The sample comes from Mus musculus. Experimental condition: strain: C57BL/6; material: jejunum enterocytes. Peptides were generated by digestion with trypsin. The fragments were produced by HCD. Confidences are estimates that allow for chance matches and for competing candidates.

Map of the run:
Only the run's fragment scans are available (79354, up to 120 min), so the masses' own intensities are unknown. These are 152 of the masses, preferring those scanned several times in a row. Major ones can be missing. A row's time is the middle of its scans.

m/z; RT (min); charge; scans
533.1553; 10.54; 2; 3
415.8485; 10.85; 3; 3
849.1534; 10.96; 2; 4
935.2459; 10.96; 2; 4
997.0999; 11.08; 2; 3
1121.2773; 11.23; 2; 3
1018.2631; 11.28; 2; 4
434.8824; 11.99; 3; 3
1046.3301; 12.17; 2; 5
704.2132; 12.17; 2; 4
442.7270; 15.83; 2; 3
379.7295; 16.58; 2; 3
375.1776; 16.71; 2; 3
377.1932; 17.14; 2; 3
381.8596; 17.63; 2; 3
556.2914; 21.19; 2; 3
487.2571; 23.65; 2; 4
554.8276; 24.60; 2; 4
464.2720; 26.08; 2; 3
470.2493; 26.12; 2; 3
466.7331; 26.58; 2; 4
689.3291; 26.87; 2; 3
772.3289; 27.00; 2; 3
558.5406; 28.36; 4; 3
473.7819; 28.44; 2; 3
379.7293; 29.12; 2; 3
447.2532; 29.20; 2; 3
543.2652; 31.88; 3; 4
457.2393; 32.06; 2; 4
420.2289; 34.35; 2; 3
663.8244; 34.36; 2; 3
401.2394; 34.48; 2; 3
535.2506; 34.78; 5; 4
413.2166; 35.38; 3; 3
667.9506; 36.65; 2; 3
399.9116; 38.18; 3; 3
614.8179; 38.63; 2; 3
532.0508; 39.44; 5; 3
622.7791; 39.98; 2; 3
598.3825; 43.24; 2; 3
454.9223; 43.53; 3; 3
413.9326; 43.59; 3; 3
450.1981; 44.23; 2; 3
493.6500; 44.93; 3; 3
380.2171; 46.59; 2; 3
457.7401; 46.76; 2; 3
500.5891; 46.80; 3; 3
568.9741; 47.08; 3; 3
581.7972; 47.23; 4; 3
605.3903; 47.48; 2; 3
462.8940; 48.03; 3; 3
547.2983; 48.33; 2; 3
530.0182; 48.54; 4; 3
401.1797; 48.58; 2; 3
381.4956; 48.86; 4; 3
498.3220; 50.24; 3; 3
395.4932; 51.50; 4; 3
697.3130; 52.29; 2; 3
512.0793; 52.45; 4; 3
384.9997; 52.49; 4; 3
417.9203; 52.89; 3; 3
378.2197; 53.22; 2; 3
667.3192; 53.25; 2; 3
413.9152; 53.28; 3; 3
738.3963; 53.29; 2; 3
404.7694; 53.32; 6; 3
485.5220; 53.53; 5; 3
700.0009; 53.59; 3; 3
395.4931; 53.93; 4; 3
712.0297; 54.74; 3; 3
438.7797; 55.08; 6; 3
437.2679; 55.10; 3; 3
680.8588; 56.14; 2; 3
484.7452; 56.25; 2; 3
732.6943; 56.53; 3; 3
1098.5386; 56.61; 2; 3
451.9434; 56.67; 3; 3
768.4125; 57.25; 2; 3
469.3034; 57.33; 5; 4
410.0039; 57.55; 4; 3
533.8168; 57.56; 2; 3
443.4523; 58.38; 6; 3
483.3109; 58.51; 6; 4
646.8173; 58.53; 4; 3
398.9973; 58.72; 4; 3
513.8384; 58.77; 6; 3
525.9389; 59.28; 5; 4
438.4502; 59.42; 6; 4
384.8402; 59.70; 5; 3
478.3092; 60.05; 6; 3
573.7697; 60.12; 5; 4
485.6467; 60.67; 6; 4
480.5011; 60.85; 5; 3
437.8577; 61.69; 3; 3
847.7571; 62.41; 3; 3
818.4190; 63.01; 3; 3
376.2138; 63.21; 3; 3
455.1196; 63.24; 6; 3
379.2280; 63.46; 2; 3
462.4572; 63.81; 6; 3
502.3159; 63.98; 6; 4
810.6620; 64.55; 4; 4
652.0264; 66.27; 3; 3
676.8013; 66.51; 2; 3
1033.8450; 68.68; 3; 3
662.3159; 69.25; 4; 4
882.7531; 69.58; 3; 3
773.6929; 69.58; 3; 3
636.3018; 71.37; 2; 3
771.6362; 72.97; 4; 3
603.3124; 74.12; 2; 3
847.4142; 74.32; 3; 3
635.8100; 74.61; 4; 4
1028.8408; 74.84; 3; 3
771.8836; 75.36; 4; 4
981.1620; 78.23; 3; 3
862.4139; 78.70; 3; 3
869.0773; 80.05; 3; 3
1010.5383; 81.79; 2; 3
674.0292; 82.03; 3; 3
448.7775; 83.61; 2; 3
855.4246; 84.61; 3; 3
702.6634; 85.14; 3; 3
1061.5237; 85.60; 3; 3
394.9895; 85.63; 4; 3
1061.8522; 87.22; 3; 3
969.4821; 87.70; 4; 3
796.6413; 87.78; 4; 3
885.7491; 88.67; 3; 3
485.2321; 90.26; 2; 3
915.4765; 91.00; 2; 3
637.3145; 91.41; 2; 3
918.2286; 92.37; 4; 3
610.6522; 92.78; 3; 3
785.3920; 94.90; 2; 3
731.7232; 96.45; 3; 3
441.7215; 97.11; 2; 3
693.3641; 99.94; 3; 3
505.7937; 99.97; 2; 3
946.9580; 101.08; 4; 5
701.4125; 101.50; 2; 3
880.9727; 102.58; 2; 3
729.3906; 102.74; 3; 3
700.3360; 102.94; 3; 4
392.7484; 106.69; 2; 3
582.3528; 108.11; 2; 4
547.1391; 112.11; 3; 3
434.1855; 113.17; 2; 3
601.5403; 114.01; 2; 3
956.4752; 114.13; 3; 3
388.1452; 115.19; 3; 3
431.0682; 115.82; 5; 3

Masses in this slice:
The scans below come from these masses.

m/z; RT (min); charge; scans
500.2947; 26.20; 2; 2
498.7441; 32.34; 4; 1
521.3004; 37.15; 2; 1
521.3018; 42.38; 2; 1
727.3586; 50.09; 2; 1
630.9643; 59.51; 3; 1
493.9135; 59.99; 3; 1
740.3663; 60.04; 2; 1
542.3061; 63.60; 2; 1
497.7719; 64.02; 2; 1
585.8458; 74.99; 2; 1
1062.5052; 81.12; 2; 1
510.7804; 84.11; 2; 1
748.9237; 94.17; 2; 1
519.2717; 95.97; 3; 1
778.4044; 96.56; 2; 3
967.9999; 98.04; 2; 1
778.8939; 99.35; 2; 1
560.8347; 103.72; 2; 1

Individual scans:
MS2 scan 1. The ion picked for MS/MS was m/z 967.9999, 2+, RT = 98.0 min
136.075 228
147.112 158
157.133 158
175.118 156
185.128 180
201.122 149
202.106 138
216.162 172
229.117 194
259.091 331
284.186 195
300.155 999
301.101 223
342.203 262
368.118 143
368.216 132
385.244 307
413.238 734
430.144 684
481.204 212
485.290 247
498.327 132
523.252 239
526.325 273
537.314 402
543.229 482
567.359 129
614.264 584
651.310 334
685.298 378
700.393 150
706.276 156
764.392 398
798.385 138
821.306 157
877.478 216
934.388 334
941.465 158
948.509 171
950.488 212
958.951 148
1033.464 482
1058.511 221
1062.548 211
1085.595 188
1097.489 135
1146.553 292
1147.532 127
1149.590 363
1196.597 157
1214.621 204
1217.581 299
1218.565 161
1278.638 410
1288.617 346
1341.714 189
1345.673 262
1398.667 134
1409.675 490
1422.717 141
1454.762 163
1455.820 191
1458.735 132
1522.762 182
Putative peptide: ALDLLMESNAIIQSM(ox)AAK - 99%
Assigned peaks: 147.112 = y1, 523.252 = y5, 651.310 = y6, 764.392 = y7, 877.478 = y8, 948.509 = y9, 1062.548 = y10, 1149.590 = y11, 1278.638 = y12, 1409.675 = y13, 1522.762 = y14, 185.128 = b2, 300.155 = b3, 413.238 = b4, 526.325 = b5, 1058.511 = b10, 201.122 = y2-NH3, 700.393 = y7-CH4SO, 1085.595 = y11-CH4SO, 1345.673 = y13-CH4SO, 157.133 = a2, 385.244 = a4, 498.327 = a5, 342.203 = int. LDL

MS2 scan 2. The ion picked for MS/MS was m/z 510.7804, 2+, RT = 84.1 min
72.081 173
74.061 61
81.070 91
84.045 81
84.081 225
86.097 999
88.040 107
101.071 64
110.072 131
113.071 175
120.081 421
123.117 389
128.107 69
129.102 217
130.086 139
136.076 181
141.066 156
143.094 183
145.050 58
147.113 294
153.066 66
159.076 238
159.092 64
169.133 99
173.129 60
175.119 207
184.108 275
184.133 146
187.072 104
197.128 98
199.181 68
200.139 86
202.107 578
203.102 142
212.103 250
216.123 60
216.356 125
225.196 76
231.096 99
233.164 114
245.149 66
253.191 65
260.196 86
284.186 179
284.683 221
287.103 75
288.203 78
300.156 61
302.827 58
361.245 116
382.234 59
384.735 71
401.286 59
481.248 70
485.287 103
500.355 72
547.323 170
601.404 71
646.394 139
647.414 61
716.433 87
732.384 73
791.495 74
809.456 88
Putative peptide: (+26)-NAYVWTLK - 85%
Assigned peaks: 147.113 = y1, 260.196 = y2, 361.245 = y3, 547.323 = y4, 646.394 = y5, 809.456 = y6, 141.066 = b1, 212.103 = b2, 129.102 = y1-H2O, 130.086 = y1-NH3, 113.071 = a1, 184.108 = a2, 72.081 = imm(V), 74.061 = imm(T), 84.081 = imm(K-NH3), 86.097 = imm(L/I), 136.076 = imm(Y), 159.092 = imm(W)

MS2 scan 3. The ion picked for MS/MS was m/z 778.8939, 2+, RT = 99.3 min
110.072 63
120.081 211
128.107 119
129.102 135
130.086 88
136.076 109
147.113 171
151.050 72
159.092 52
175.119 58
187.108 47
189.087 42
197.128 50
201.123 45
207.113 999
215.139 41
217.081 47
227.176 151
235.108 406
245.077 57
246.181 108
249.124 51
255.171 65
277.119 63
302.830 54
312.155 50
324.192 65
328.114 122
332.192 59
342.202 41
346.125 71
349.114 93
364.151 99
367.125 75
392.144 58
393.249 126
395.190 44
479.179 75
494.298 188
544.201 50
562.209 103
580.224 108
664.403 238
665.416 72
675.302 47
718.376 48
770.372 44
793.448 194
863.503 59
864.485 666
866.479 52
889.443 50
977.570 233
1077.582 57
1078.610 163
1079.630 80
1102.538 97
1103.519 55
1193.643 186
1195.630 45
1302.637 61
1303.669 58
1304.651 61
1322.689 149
Putative peptide: SFEDTIAQ(deam)GITFVK - 99%
Assigned peaks: 147.113 = y1, 246.181 = y2, 393.249 = y3, 494.298 = y4, 664.403 = y6, 793.448 = y7, 864.485 = y8, 977.570 = y9, 1078.610 = y10, 1193.643 = y11, 1322.689 = y12, 235.108 = b2, 364.151 = b3, 479.179 = b4, 580.224 = b5, 129.102 = y1-H2O, 130.086 = y1-NH3, 562.209 = b5-H2O, 675.302 = b6-H2O, 207.113 = a2, 189.087 = int. DT-CO, 197.128 = int. TI-H2O, 215.139 = int. TI, 217.081 = int. DT, 245.077 = int. ED, 249.124 = int. TF, 277.119 = int. FE, 328.114 = int. EDT-H2O, 346.125 = int. EDT, 392.144 = int. FED, 120.081 = imm(F)

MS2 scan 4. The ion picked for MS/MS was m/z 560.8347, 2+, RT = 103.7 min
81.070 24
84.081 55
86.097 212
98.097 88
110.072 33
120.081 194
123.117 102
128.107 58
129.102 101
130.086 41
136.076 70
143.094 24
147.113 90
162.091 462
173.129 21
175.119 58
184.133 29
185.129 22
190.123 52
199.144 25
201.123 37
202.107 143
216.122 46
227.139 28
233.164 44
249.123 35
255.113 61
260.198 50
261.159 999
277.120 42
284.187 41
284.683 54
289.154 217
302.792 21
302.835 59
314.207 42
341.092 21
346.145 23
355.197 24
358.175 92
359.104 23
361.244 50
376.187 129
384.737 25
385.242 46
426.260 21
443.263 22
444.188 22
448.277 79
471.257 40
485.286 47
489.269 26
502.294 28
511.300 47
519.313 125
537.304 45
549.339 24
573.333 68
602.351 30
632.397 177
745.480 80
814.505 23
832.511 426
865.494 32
Putative peptide: (+26)-VYSILASTLK - 60%
Assigned peaks: 147.113 = y1, 260.198 = y2, 361.244 = y3, 448.277 = y4, 519.313 = y5, 632.397 = y6, 745.480 = y7, 832.511 = y8, 289.154 = b2, 376.187 = b3, 489.269 = b4, 602.351 = b5, 129.102 = y1-H2O, 130.086 = y1-NH3, 814.505 = y8-H2O, 358.175 = b3-H2O, 471.257 = b4-H2O, 98.097 = a1, 261.159 = a2, 173.129 = int. SI-CO, 185.129 = int. LA, 201.123 = int. SI, 314.207 = int. SIL, 385.242 = int. SILA, 84.081 = imm(K-NH3), 86.097 = imm(L/I), 136.076 = imm(Y)

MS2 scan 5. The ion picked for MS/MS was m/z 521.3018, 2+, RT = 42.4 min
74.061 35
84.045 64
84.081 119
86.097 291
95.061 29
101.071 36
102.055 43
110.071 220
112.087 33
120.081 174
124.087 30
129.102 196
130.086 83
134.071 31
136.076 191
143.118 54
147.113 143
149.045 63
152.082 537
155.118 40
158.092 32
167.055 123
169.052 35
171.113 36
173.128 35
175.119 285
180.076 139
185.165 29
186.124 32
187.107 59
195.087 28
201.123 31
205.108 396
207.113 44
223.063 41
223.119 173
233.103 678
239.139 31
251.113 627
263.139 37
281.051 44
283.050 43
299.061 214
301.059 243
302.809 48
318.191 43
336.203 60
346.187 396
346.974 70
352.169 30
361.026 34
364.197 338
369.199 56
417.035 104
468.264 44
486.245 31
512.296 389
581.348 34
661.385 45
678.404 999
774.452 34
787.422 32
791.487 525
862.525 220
Putative peptide: (ac)-HALPLVGHR - 85%
Assigned peaks: 175.119 = y1, 369.199 = y3, 468.264 = y4, 581.348 = y5, 678.404 = y6, 791.487 = y7, 862.525 = y8, 180.076 = b1, 251.113 = b2, 364.197 = b3, 158.092 = y1-NH3, 352.169 = y3-NH3, 233.103 = b2-H2O, 346.187 = b3-H2O, 152.082 = a1, 223.119 = a2, 336.203 = a3, 512.296 = parent-H2O(2+), 195.087 = int. GH, 86.097 = imm(L/I), 110.071 = imm(H), 112.087 = imm(R-NH3)

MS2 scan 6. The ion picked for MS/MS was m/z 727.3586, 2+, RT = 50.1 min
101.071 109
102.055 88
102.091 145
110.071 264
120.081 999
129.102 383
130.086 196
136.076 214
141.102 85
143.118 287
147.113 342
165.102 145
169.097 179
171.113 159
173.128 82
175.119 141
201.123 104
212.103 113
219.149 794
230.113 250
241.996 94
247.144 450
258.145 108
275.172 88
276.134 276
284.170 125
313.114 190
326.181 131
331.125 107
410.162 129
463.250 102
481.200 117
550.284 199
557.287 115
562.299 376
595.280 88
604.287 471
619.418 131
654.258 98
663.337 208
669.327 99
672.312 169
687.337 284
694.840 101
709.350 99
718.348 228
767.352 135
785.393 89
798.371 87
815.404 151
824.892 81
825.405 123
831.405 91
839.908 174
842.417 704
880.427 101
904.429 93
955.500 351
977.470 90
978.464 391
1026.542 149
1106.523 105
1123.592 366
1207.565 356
Putative peptide: ESNPALGIDC(cam)LHK - 99%
Assigned peaks: 147.113 = y1, 284.170 = y2, 557.287 = y4, 672.312 = y5, 785.393 = y6, 842.417 = y7, 955.500 = y8, 1026.542 = y9, 1123.592 = y10, 562.299 = y10(2+), 331.125 = b3, 129.102 = y1-H2O, 130.086 = y1-NH3, 313.114 = b3-H2O, 410.162 = b4-H2O, 481.200 = b5-H2O, 102.055 = a1, 718.348 = parent-H2O(2+), 110.071 = imm(H)

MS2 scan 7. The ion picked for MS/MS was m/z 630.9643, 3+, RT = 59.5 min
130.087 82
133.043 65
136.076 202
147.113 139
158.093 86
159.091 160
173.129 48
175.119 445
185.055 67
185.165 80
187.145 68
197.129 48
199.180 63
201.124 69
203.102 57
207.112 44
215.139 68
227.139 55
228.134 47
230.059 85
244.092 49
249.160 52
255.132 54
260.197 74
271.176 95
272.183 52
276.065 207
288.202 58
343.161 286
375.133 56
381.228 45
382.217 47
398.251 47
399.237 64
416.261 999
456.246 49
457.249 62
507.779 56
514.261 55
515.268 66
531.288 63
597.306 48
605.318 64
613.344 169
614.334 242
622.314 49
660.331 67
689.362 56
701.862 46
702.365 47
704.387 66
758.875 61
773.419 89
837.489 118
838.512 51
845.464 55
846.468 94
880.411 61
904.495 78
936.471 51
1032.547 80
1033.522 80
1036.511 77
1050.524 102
Putative peptide: C(cam)DVNGQNEHPVFAYLK - 90%
Assigned peaks: 147.113 = y1, 260.197 = y2, 837.489 = y7, 701.862 = y12(2+), 758.875 = y13(2+), 276.065 = b2, 375.133 = b3, 130.087 = y1-NH3, 133.043 = a1, 136.076 = imm(Y), 702.365 = y12(2+)+i

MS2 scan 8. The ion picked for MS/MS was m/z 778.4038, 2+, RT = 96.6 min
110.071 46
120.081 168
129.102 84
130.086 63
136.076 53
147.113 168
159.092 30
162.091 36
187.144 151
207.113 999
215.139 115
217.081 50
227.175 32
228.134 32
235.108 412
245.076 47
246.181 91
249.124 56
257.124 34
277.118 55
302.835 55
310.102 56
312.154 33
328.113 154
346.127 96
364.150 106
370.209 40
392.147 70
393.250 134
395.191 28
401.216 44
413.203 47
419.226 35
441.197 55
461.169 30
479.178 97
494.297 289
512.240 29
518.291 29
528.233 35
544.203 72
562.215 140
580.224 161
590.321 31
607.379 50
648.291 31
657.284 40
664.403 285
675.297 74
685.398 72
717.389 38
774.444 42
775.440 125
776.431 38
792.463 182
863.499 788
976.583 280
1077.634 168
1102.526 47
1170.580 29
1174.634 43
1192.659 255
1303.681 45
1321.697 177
Compared with scan 3, this peptide measures about 0.98 Da lighter. Shared peaks include scan 3's b3, b4, b5, y1, y2, y3, y4 and y6. Moved by the same mass: that scan's y7 to 792.463, y8 to 863.499, y9 to 976.583, y10 to 1077.634, y11 to 1192.659.
Putative peptide: SFEDTIAQGITFVK - 99%
Assigned peaks: 147.113 = y1, 246.181 = y2, 393.250 = y3, 494.297 = y4, 607.379 = y5, 664.403 = y6, 792.463 = y7, 863.499 = y8, 976.583 = y9, 1077.634 = y10, 1192.659 = y11, 1321.697 = y12, 235.108 = b2, 364.150 = b3, 479.178 = b4, 580.224 = b5, 129.102 = y1-H2O, 130.086 = y1-NH3, 774.444 = y7-H2O, 775.440 = y7-NH3, 1303.681 = y12-H2O, 461.169 = b4-H2O, 562.215 = b5-H2O, 675.297 = b6-H2O, 207.113 = a2, 187.144 = int. TI-CO, 215.139 = int. TI, 217.081 = int. DT, 245.076 = int. ED, 249.124 = int. TF, 257.124 = int. AQG, 277.118 = int. FE, 328.113 = int. EDT-H2O, 346.127 = int. EDT, 370.209 = int. IAQG, 392.147 = int. FED, 419.226 = int. GITF, 120.081 = imm(F)

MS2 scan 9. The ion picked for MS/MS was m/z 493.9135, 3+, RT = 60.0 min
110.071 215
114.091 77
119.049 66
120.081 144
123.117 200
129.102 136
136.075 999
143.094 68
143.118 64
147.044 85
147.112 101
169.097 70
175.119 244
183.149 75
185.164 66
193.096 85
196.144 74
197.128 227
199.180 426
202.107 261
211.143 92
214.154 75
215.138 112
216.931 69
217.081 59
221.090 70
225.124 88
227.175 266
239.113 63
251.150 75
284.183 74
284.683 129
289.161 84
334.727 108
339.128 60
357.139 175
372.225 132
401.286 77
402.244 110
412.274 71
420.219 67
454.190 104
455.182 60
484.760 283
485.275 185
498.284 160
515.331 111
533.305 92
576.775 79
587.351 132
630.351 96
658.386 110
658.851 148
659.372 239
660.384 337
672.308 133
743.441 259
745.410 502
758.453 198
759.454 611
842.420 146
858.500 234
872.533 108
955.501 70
Putative peptide: (+26)-ESNPALGIDC(cam)LHK - 30%
Assigned peaks: 147.112 = y1, 672.308 = y5, 842.420 = y7, 955.501 = y8, 357.139 = b3, 454.190 = b4, 129.102 = y1-H2O, 339.128 = b3-H2O, 110.071 = imm(H)

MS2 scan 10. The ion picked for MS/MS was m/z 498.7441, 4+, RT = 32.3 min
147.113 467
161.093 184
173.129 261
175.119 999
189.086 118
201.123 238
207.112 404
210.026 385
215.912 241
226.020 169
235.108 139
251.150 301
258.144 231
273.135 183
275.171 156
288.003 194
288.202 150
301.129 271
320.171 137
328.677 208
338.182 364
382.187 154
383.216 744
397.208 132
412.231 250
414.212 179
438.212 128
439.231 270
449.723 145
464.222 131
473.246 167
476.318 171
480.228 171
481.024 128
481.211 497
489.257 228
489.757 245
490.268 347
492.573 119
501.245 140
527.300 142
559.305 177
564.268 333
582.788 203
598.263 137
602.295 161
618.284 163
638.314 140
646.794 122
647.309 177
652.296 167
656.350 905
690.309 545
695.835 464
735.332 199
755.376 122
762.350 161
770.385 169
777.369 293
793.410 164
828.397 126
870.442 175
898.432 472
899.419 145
Putative peptide: TSLHYPESFHHPFHQK - 99%
Assigned peaks: 147.113 = y1, 275.171 = y2, 412.231 = y3, 559.305 = y4, 656.350 = y5, 328.677 = y5(2+), 793.410 = y6, 397.208 = y6(2+), 582.788 = y9(2+), 647.309 = y10(2+), 695.835 = y11(2+), 464.222 = y11(3+), 777.369 = y12(2+), 564.268 = y13(3+), 189.086 = b2, 439.231 = b4, 602.295 = b5, 828.397 = b7, 258.144 = y2-NH3, 320.171 = y5-NH3(2+), 161.093 = a2, 338.182 = int. SLH, 382.187 = int. HPF, 414.212 = int. LHY, 501.245 = int. SLHY, 598.263 = int. PESFH

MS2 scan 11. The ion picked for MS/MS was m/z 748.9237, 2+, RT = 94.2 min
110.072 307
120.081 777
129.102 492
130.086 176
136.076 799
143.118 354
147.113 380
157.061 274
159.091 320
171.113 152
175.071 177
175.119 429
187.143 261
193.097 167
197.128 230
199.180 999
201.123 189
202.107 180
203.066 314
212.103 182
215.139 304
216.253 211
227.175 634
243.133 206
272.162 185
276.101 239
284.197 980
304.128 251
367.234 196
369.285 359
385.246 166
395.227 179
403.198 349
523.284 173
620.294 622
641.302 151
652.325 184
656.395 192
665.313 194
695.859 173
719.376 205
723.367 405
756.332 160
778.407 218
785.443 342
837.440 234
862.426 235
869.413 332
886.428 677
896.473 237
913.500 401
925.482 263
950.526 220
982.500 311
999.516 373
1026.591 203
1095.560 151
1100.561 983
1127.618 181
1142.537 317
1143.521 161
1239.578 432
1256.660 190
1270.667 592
Putative peptide: LLGITLYAEQTFK - 99%
Assigned peaks: 147.113 = y1, 395.227 = y3, 523.284 = y4, 652.325 = y5, 723.367 = y6, 886.428 = y7, 999.516 = y8, 1100.561 = y9, 1270.667 = y11, 227.175 = b2, 284.197 = b3, 129.102 = y1-H2O, 130.086 = y1-NH3, 199.180 = a2, 143.118 = int. LG-CO, 171.113 = int. LG, 187.143 = int. IT-CO, 197.128 = int. IT-H2O, 215.139 = int. IT, 272.162 = int. GIT, 385.246 = int. LGIT, 120.081 = imm(F), 136.076 = imm(Y)

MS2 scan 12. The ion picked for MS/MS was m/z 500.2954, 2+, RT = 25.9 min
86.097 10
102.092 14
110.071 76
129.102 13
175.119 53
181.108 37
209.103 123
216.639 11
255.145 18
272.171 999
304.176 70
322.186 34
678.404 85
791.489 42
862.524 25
Compared with scan 5, the neutral mass is about 42.01 Da lighter. The peaks in common include that scan's y1, y6, y7 and y8. Shifted by that mass: scan 5's b2 to 209.103, b3 to 322.186.
Putative peptide: HALPLVGHR - 99%
Assigned peaks: 175.119 = y1, 678.404 = y6, 791.489 = y7, 862.524 = y8, 209.103 = b2, 322.186 = b3, 304.176 = b3-H2O, 181.108 = a2, 86.097 = imm(L/I), 110.071 = imm(H)

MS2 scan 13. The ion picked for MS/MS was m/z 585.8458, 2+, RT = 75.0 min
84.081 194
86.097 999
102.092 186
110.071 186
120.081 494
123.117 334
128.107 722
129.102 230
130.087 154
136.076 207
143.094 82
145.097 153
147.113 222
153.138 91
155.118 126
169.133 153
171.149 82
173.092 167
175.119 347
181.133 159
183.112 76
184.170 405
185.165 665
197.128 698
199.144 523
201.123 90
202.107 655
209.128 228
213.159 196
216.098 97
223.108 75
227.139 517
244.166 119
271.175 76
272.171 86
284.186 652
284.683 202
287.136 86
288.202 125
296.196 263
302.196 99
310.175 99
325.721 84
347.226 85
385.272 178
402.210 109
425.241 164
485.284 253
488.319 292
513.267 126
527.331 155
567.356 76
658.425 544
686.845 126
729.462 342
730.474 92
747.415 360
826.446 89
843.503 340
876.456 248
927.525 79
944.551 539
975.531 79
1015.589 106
Putative peptide: (ac)-LATNAAVTVLR - 80%
Assigned peaks: 175.119 = y1, 288.202 = y2, 488.319 = y4, 658.425 = y6, 729.462 = y7, 843.503 = y8, 944.551 = y9, 1015.589 = y10, 227.139 = b2, 513.267 = b5, 271.175 = y2-NH3, 927.525 = y9-NH3, 209.128 = b2-H2O, 310.175 = b3-H2O, 128.107 = a1, 199.144 = a2, 287.136 = int. ATN, 86.097 = imm(L/I)

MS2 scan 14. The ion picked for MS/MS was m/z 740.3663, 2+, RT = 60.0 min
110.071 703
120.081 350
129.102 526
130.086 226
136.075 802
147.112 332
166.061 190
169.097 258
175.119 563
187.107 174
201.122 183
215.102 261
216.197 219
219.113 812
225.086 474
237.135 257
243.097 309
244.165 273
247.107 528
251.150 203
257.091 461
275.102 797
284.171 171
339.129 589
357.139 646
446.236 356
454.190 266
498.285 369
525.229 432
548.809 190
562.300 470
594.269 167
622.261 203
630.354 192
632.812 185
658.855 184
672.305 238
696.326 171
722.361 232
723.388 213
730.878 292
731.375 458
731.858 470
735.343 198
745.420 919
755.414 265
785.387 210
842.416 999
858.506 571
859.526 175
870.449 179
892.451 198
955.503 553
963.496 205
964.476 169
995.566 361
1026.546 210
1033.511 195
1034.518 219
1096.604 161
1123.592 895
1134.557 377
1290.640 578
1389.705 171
Against scan 6, this peptide measures about 26.02 Da heavier. Shared peaks include scan 6's y2, y5, y6, y7, y8, y9, y10 and y10(2+). Moved by the same mass: scan 6's b3 to 357.139.
Putative peptide: (+26)-ESNPALGIDC(cam)LHK - 90%
Assigned peaks: 147.112 = y1, 284.171 = y2, 672.305 = y5, 785.387 = y6, 842.416 = y7, 955.503 = y8, 1026.546 = y9, 1123.592 = y10, 562.300 = y10(2+), 243.097 = b2, 357.139 = b3, 454.190 = b4, 525.229 = b5, 129.102 = y1-H2O, 130.086 = y1-NH3, 225.086 = b2-H2O, 339.129 = b3-H2O, 215.102 = a2, 731.858 = parent-NH3(2+), 110.071 = imm(H)

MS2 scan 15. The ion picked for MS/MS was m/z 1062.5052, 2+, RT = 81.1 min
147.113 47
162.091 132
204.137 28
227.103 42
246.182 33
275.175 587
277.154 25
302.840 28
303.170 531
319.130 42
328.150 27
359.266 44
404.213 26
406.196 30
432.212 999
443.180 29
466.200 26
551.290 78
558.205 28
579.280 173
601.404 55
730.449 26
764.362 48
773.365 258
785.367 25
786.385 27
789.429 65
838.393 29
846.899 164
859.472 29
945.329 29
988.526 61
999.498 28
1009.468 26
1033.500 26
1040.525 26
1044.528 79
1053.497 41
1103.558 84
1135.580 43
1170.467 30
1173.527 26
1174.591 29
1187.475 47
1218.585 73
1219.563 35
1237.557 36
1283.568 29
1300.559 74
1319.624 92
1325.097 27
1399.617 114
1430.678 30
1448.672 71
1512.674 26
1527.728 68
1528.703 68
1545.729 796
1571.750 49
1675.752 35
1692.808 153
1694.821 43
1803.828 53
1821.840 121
Putative peptide: (+26)-IYEFPETDDEEENKLVK - 85%
Assigned peaks: 147.113 = y1, 246.182 = y2, 359.266 = y3, 601.404 = y5, 730.449 = y6, 988.526 = y8, 1103.558 = y9, 1218.585 = y10, 1319.624 = y11, 1448.672 = y12, 1545.729 = y13, 773.365 = y13(2+), 1692.808 = y14, 846.899 = y14(2+), 1821.840 = y15, 303.170 = b2, 432.212 = b3, 579.280 = b4, 1430.678 = y12-H2O, 1527.728 = y13-H2O, 1528.703 = y13-NH3, 764.362 = y13-H2O(2+), 1675.752 = y14-NH3, 838.393 = y14-NH3(2+), 1803.828 = y15-H2O, 275.175 = a2, 404.213 = a3, 1053.497 = parent-H2O(2+), 227.103 = int. PE, 328.150 = int. PET, 443.180 = int. PETD, 558.205 = int. PETDD

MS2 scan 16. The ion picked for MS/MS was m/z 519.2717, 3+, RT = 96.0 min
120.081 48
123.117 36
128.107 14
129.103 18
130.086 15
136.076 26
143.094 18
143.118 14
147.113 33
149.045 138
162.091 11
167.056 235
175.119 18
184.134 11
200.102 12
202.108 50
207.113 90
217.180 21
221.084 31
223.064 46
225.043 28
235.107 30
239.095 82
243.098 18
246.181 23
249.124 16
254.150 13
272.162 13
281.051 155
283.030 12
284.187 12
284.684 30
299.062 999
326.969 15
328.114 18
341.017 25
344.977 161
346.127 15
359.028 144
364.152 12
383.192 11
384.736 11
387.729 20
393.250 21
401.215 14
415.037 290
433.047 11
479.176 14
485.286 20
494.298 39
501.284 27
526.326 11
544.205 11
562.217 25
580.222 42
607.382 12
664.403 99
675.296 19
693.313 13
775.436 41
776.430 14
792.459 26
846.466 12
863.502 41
The same neutral mass as scan 8, in a different charge state. Shared peaks include that scan's y1, y2, y3, y4, y5, y6, y7 and y8.
Putative peptide: SFEDTIAQGITFVK - 99%
Assigned peaks: 147.113 = y1, 246.181 = y2, 393.250 = y3, 494.298 = y4, 607.382 = y5, 664.403 = y6, 792.459 = y7, 863.502 = y8, 235.107 = b2, 364.152 = b3, 479.176 = b4, 580.222 = b5, 693.313 = b6, 129.103 = y1-H2O, 130.086 = y1-NH3, 775.436 = y7-NH3, 387.729 = y7-H2O(2+), 846.466 = y8-NH3, 562.217 = b5-H2O, 675.296 = b6-H2O, 207.113 = a2, 120.081 = imm(F)

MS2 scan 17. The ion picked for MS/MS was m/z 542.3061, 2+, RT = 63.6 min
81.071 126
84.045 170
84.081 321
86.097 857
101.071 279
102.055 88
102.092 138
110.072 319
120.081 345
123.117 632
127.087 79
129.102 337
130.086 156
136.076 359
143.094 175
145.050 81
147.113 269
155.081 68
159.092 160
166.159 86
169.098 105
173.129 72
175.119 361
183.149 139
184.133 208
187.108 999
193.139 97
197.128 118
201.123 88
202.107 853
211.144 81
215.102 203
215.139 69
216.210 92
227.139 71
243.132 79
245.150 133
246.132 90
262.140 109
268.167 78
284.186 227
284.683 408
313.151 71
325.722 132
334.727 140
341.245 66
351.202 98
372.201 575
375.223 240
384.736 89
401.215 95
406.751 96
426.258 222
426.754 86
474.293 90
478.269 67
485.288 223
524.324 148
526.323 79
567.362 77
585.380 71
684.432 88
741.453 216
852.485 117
Putative peptide: DVQGPLVLDK - 99%
Assigned peaks: 147.113 = y1, 262.140 = y2, 375.223 = y3, 474.293 = y4, 684.432 = y6, 741.453 = y7, 215.102 = b2, 129.102 = y1-H2O, 130.086 = y1-NH3, 852.485 = y8-NH3, 426.258 = y8-H2O(2+), 187.108 = a2, 268.167 = int. GPL, 84.045 = imm(Q-NH3), 84.081 = imm(K-NH3), 86.097 = imm(L/I), 101.071 = imm(Q)

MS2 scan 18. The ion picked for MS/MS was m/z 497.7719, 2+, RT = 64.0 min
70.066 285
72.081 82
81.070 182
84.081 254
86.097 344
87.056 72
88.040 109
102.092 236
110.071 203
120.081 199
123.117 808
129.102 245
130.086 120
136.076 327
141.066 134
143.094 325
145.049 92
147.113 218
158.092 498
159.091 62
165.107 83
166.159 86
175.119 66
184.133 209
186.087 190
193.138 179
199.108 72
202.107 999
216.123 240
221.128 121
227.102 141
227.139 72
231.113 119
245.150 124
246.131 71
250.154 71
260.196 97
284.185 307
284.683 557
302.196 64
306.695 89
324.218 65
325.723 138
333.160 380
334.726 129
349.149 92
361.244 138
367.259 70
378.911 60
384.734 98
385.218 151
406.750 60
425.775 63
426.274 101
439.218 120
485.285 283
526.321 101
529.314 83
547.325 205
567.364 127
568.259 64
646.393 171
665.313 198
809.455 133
Against scan 2, the neutral mass is about 26.02 Da lighter. The peaks in common include scan 2's y1, y2, y3, y4, y5 and y6. Moved by the same mass: scan 2's b2 to 186.087.
Putative peptide: NAYVWTLK - 99%
Assigned peaks: 147.113 = y1, 260.196 = y2, 361.244 = y3, 547.325 = y4, 646.393 = y5, 809.455 = y6, 186.087 = b2, 349.149 = b3, 129.102 = y1-H2O, 130.086 = y1-NH3, 529.314 = y4-H2O, 87.056 = a1, 158.092 = a2, 72.081 = imm(V), 84.081 = imm(K-NH3), 86.097 = imm(L/I), 136.076 = imm(Y), 159.091 = imm(W)

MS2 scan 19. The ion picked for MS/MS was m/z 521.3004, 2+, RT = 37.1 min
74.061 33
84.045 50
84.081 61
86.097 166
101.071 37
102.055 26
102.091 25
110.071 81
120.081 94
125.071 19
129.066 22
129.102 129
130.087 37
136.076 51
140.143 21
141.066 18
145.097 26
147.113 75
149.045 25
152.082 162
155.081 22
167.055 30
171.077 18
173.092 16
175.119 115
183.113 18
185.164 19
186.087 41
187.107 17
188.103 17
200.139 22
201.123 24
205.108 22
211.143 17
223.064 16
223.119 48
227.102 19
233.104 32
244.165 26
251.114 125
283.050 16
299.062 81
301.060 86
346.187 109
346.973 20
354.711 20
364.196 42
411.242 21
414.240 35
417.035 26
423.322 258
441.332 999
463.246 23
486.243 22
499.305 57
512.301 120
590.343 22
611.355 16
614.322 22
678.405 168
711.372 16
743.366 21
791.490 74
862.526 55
Same precursor as scan 5, but 5 min earlier. Shared peaks include that scan's b2, b3, y1, y6, y7 and y8.
Putative peptide: (ac)-HALPLVGHR - 80%
Assigned peaks: 175.119 = y1, 678.405 = y6, 791.490 = y7, 862.526 = y8, 251.114 = b2, 364.196 = b3, 233.104 = b2-H2O, 346.187 = b3-H2O, 152.082 = a1, 223.119 = a2, 512.301 = parent-H2O(2+), 86.097 = imm(L/I), 110.071 = imm(H)

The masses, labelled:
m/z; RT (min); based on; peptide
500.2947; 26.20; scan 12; HALPLVGHR
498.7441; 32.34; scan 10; TSLHYPESFHHPFHQK
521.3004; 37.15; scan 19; (ac)-HALPLVGHR (uncertain)
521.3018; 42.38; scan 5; (ac)-HALPLVGHR
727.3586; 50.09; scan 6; ESNPALGIDC(cam)LHK
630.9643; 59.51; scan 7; C(cam)DVNGQNEHPVFAYLK
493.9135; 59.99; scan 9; (+26)-ESNPALGIDC(cam)LHK (only a guess)
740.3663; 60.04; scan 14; (+26)-ESNPALGIDC(cam)LHK
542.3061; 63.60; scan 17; DVQGPLVLDK
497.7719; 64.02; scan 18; NAYVWTLK
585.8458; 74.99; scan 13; (ac)-LATNAAVTVLR (uncertain)
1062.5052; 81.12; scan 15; (+26)-IYEFPETDDEEENKLVK
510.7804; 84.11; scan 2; (+26)-NAYVWTLK
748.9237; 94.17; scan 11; LLGITLYAEQTFK
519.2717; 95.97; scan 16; SFEDTIAQGITFVK
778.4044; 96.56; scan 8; SFEDTIAQGITFVK
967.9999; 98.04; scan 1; ALDLLMESNAIIQSM(ox)AAK
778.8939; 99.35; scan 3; SFEDTIAQ(deam)GITFVK
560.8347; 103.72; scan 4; (+26)-VYSILASTLK (uncertain)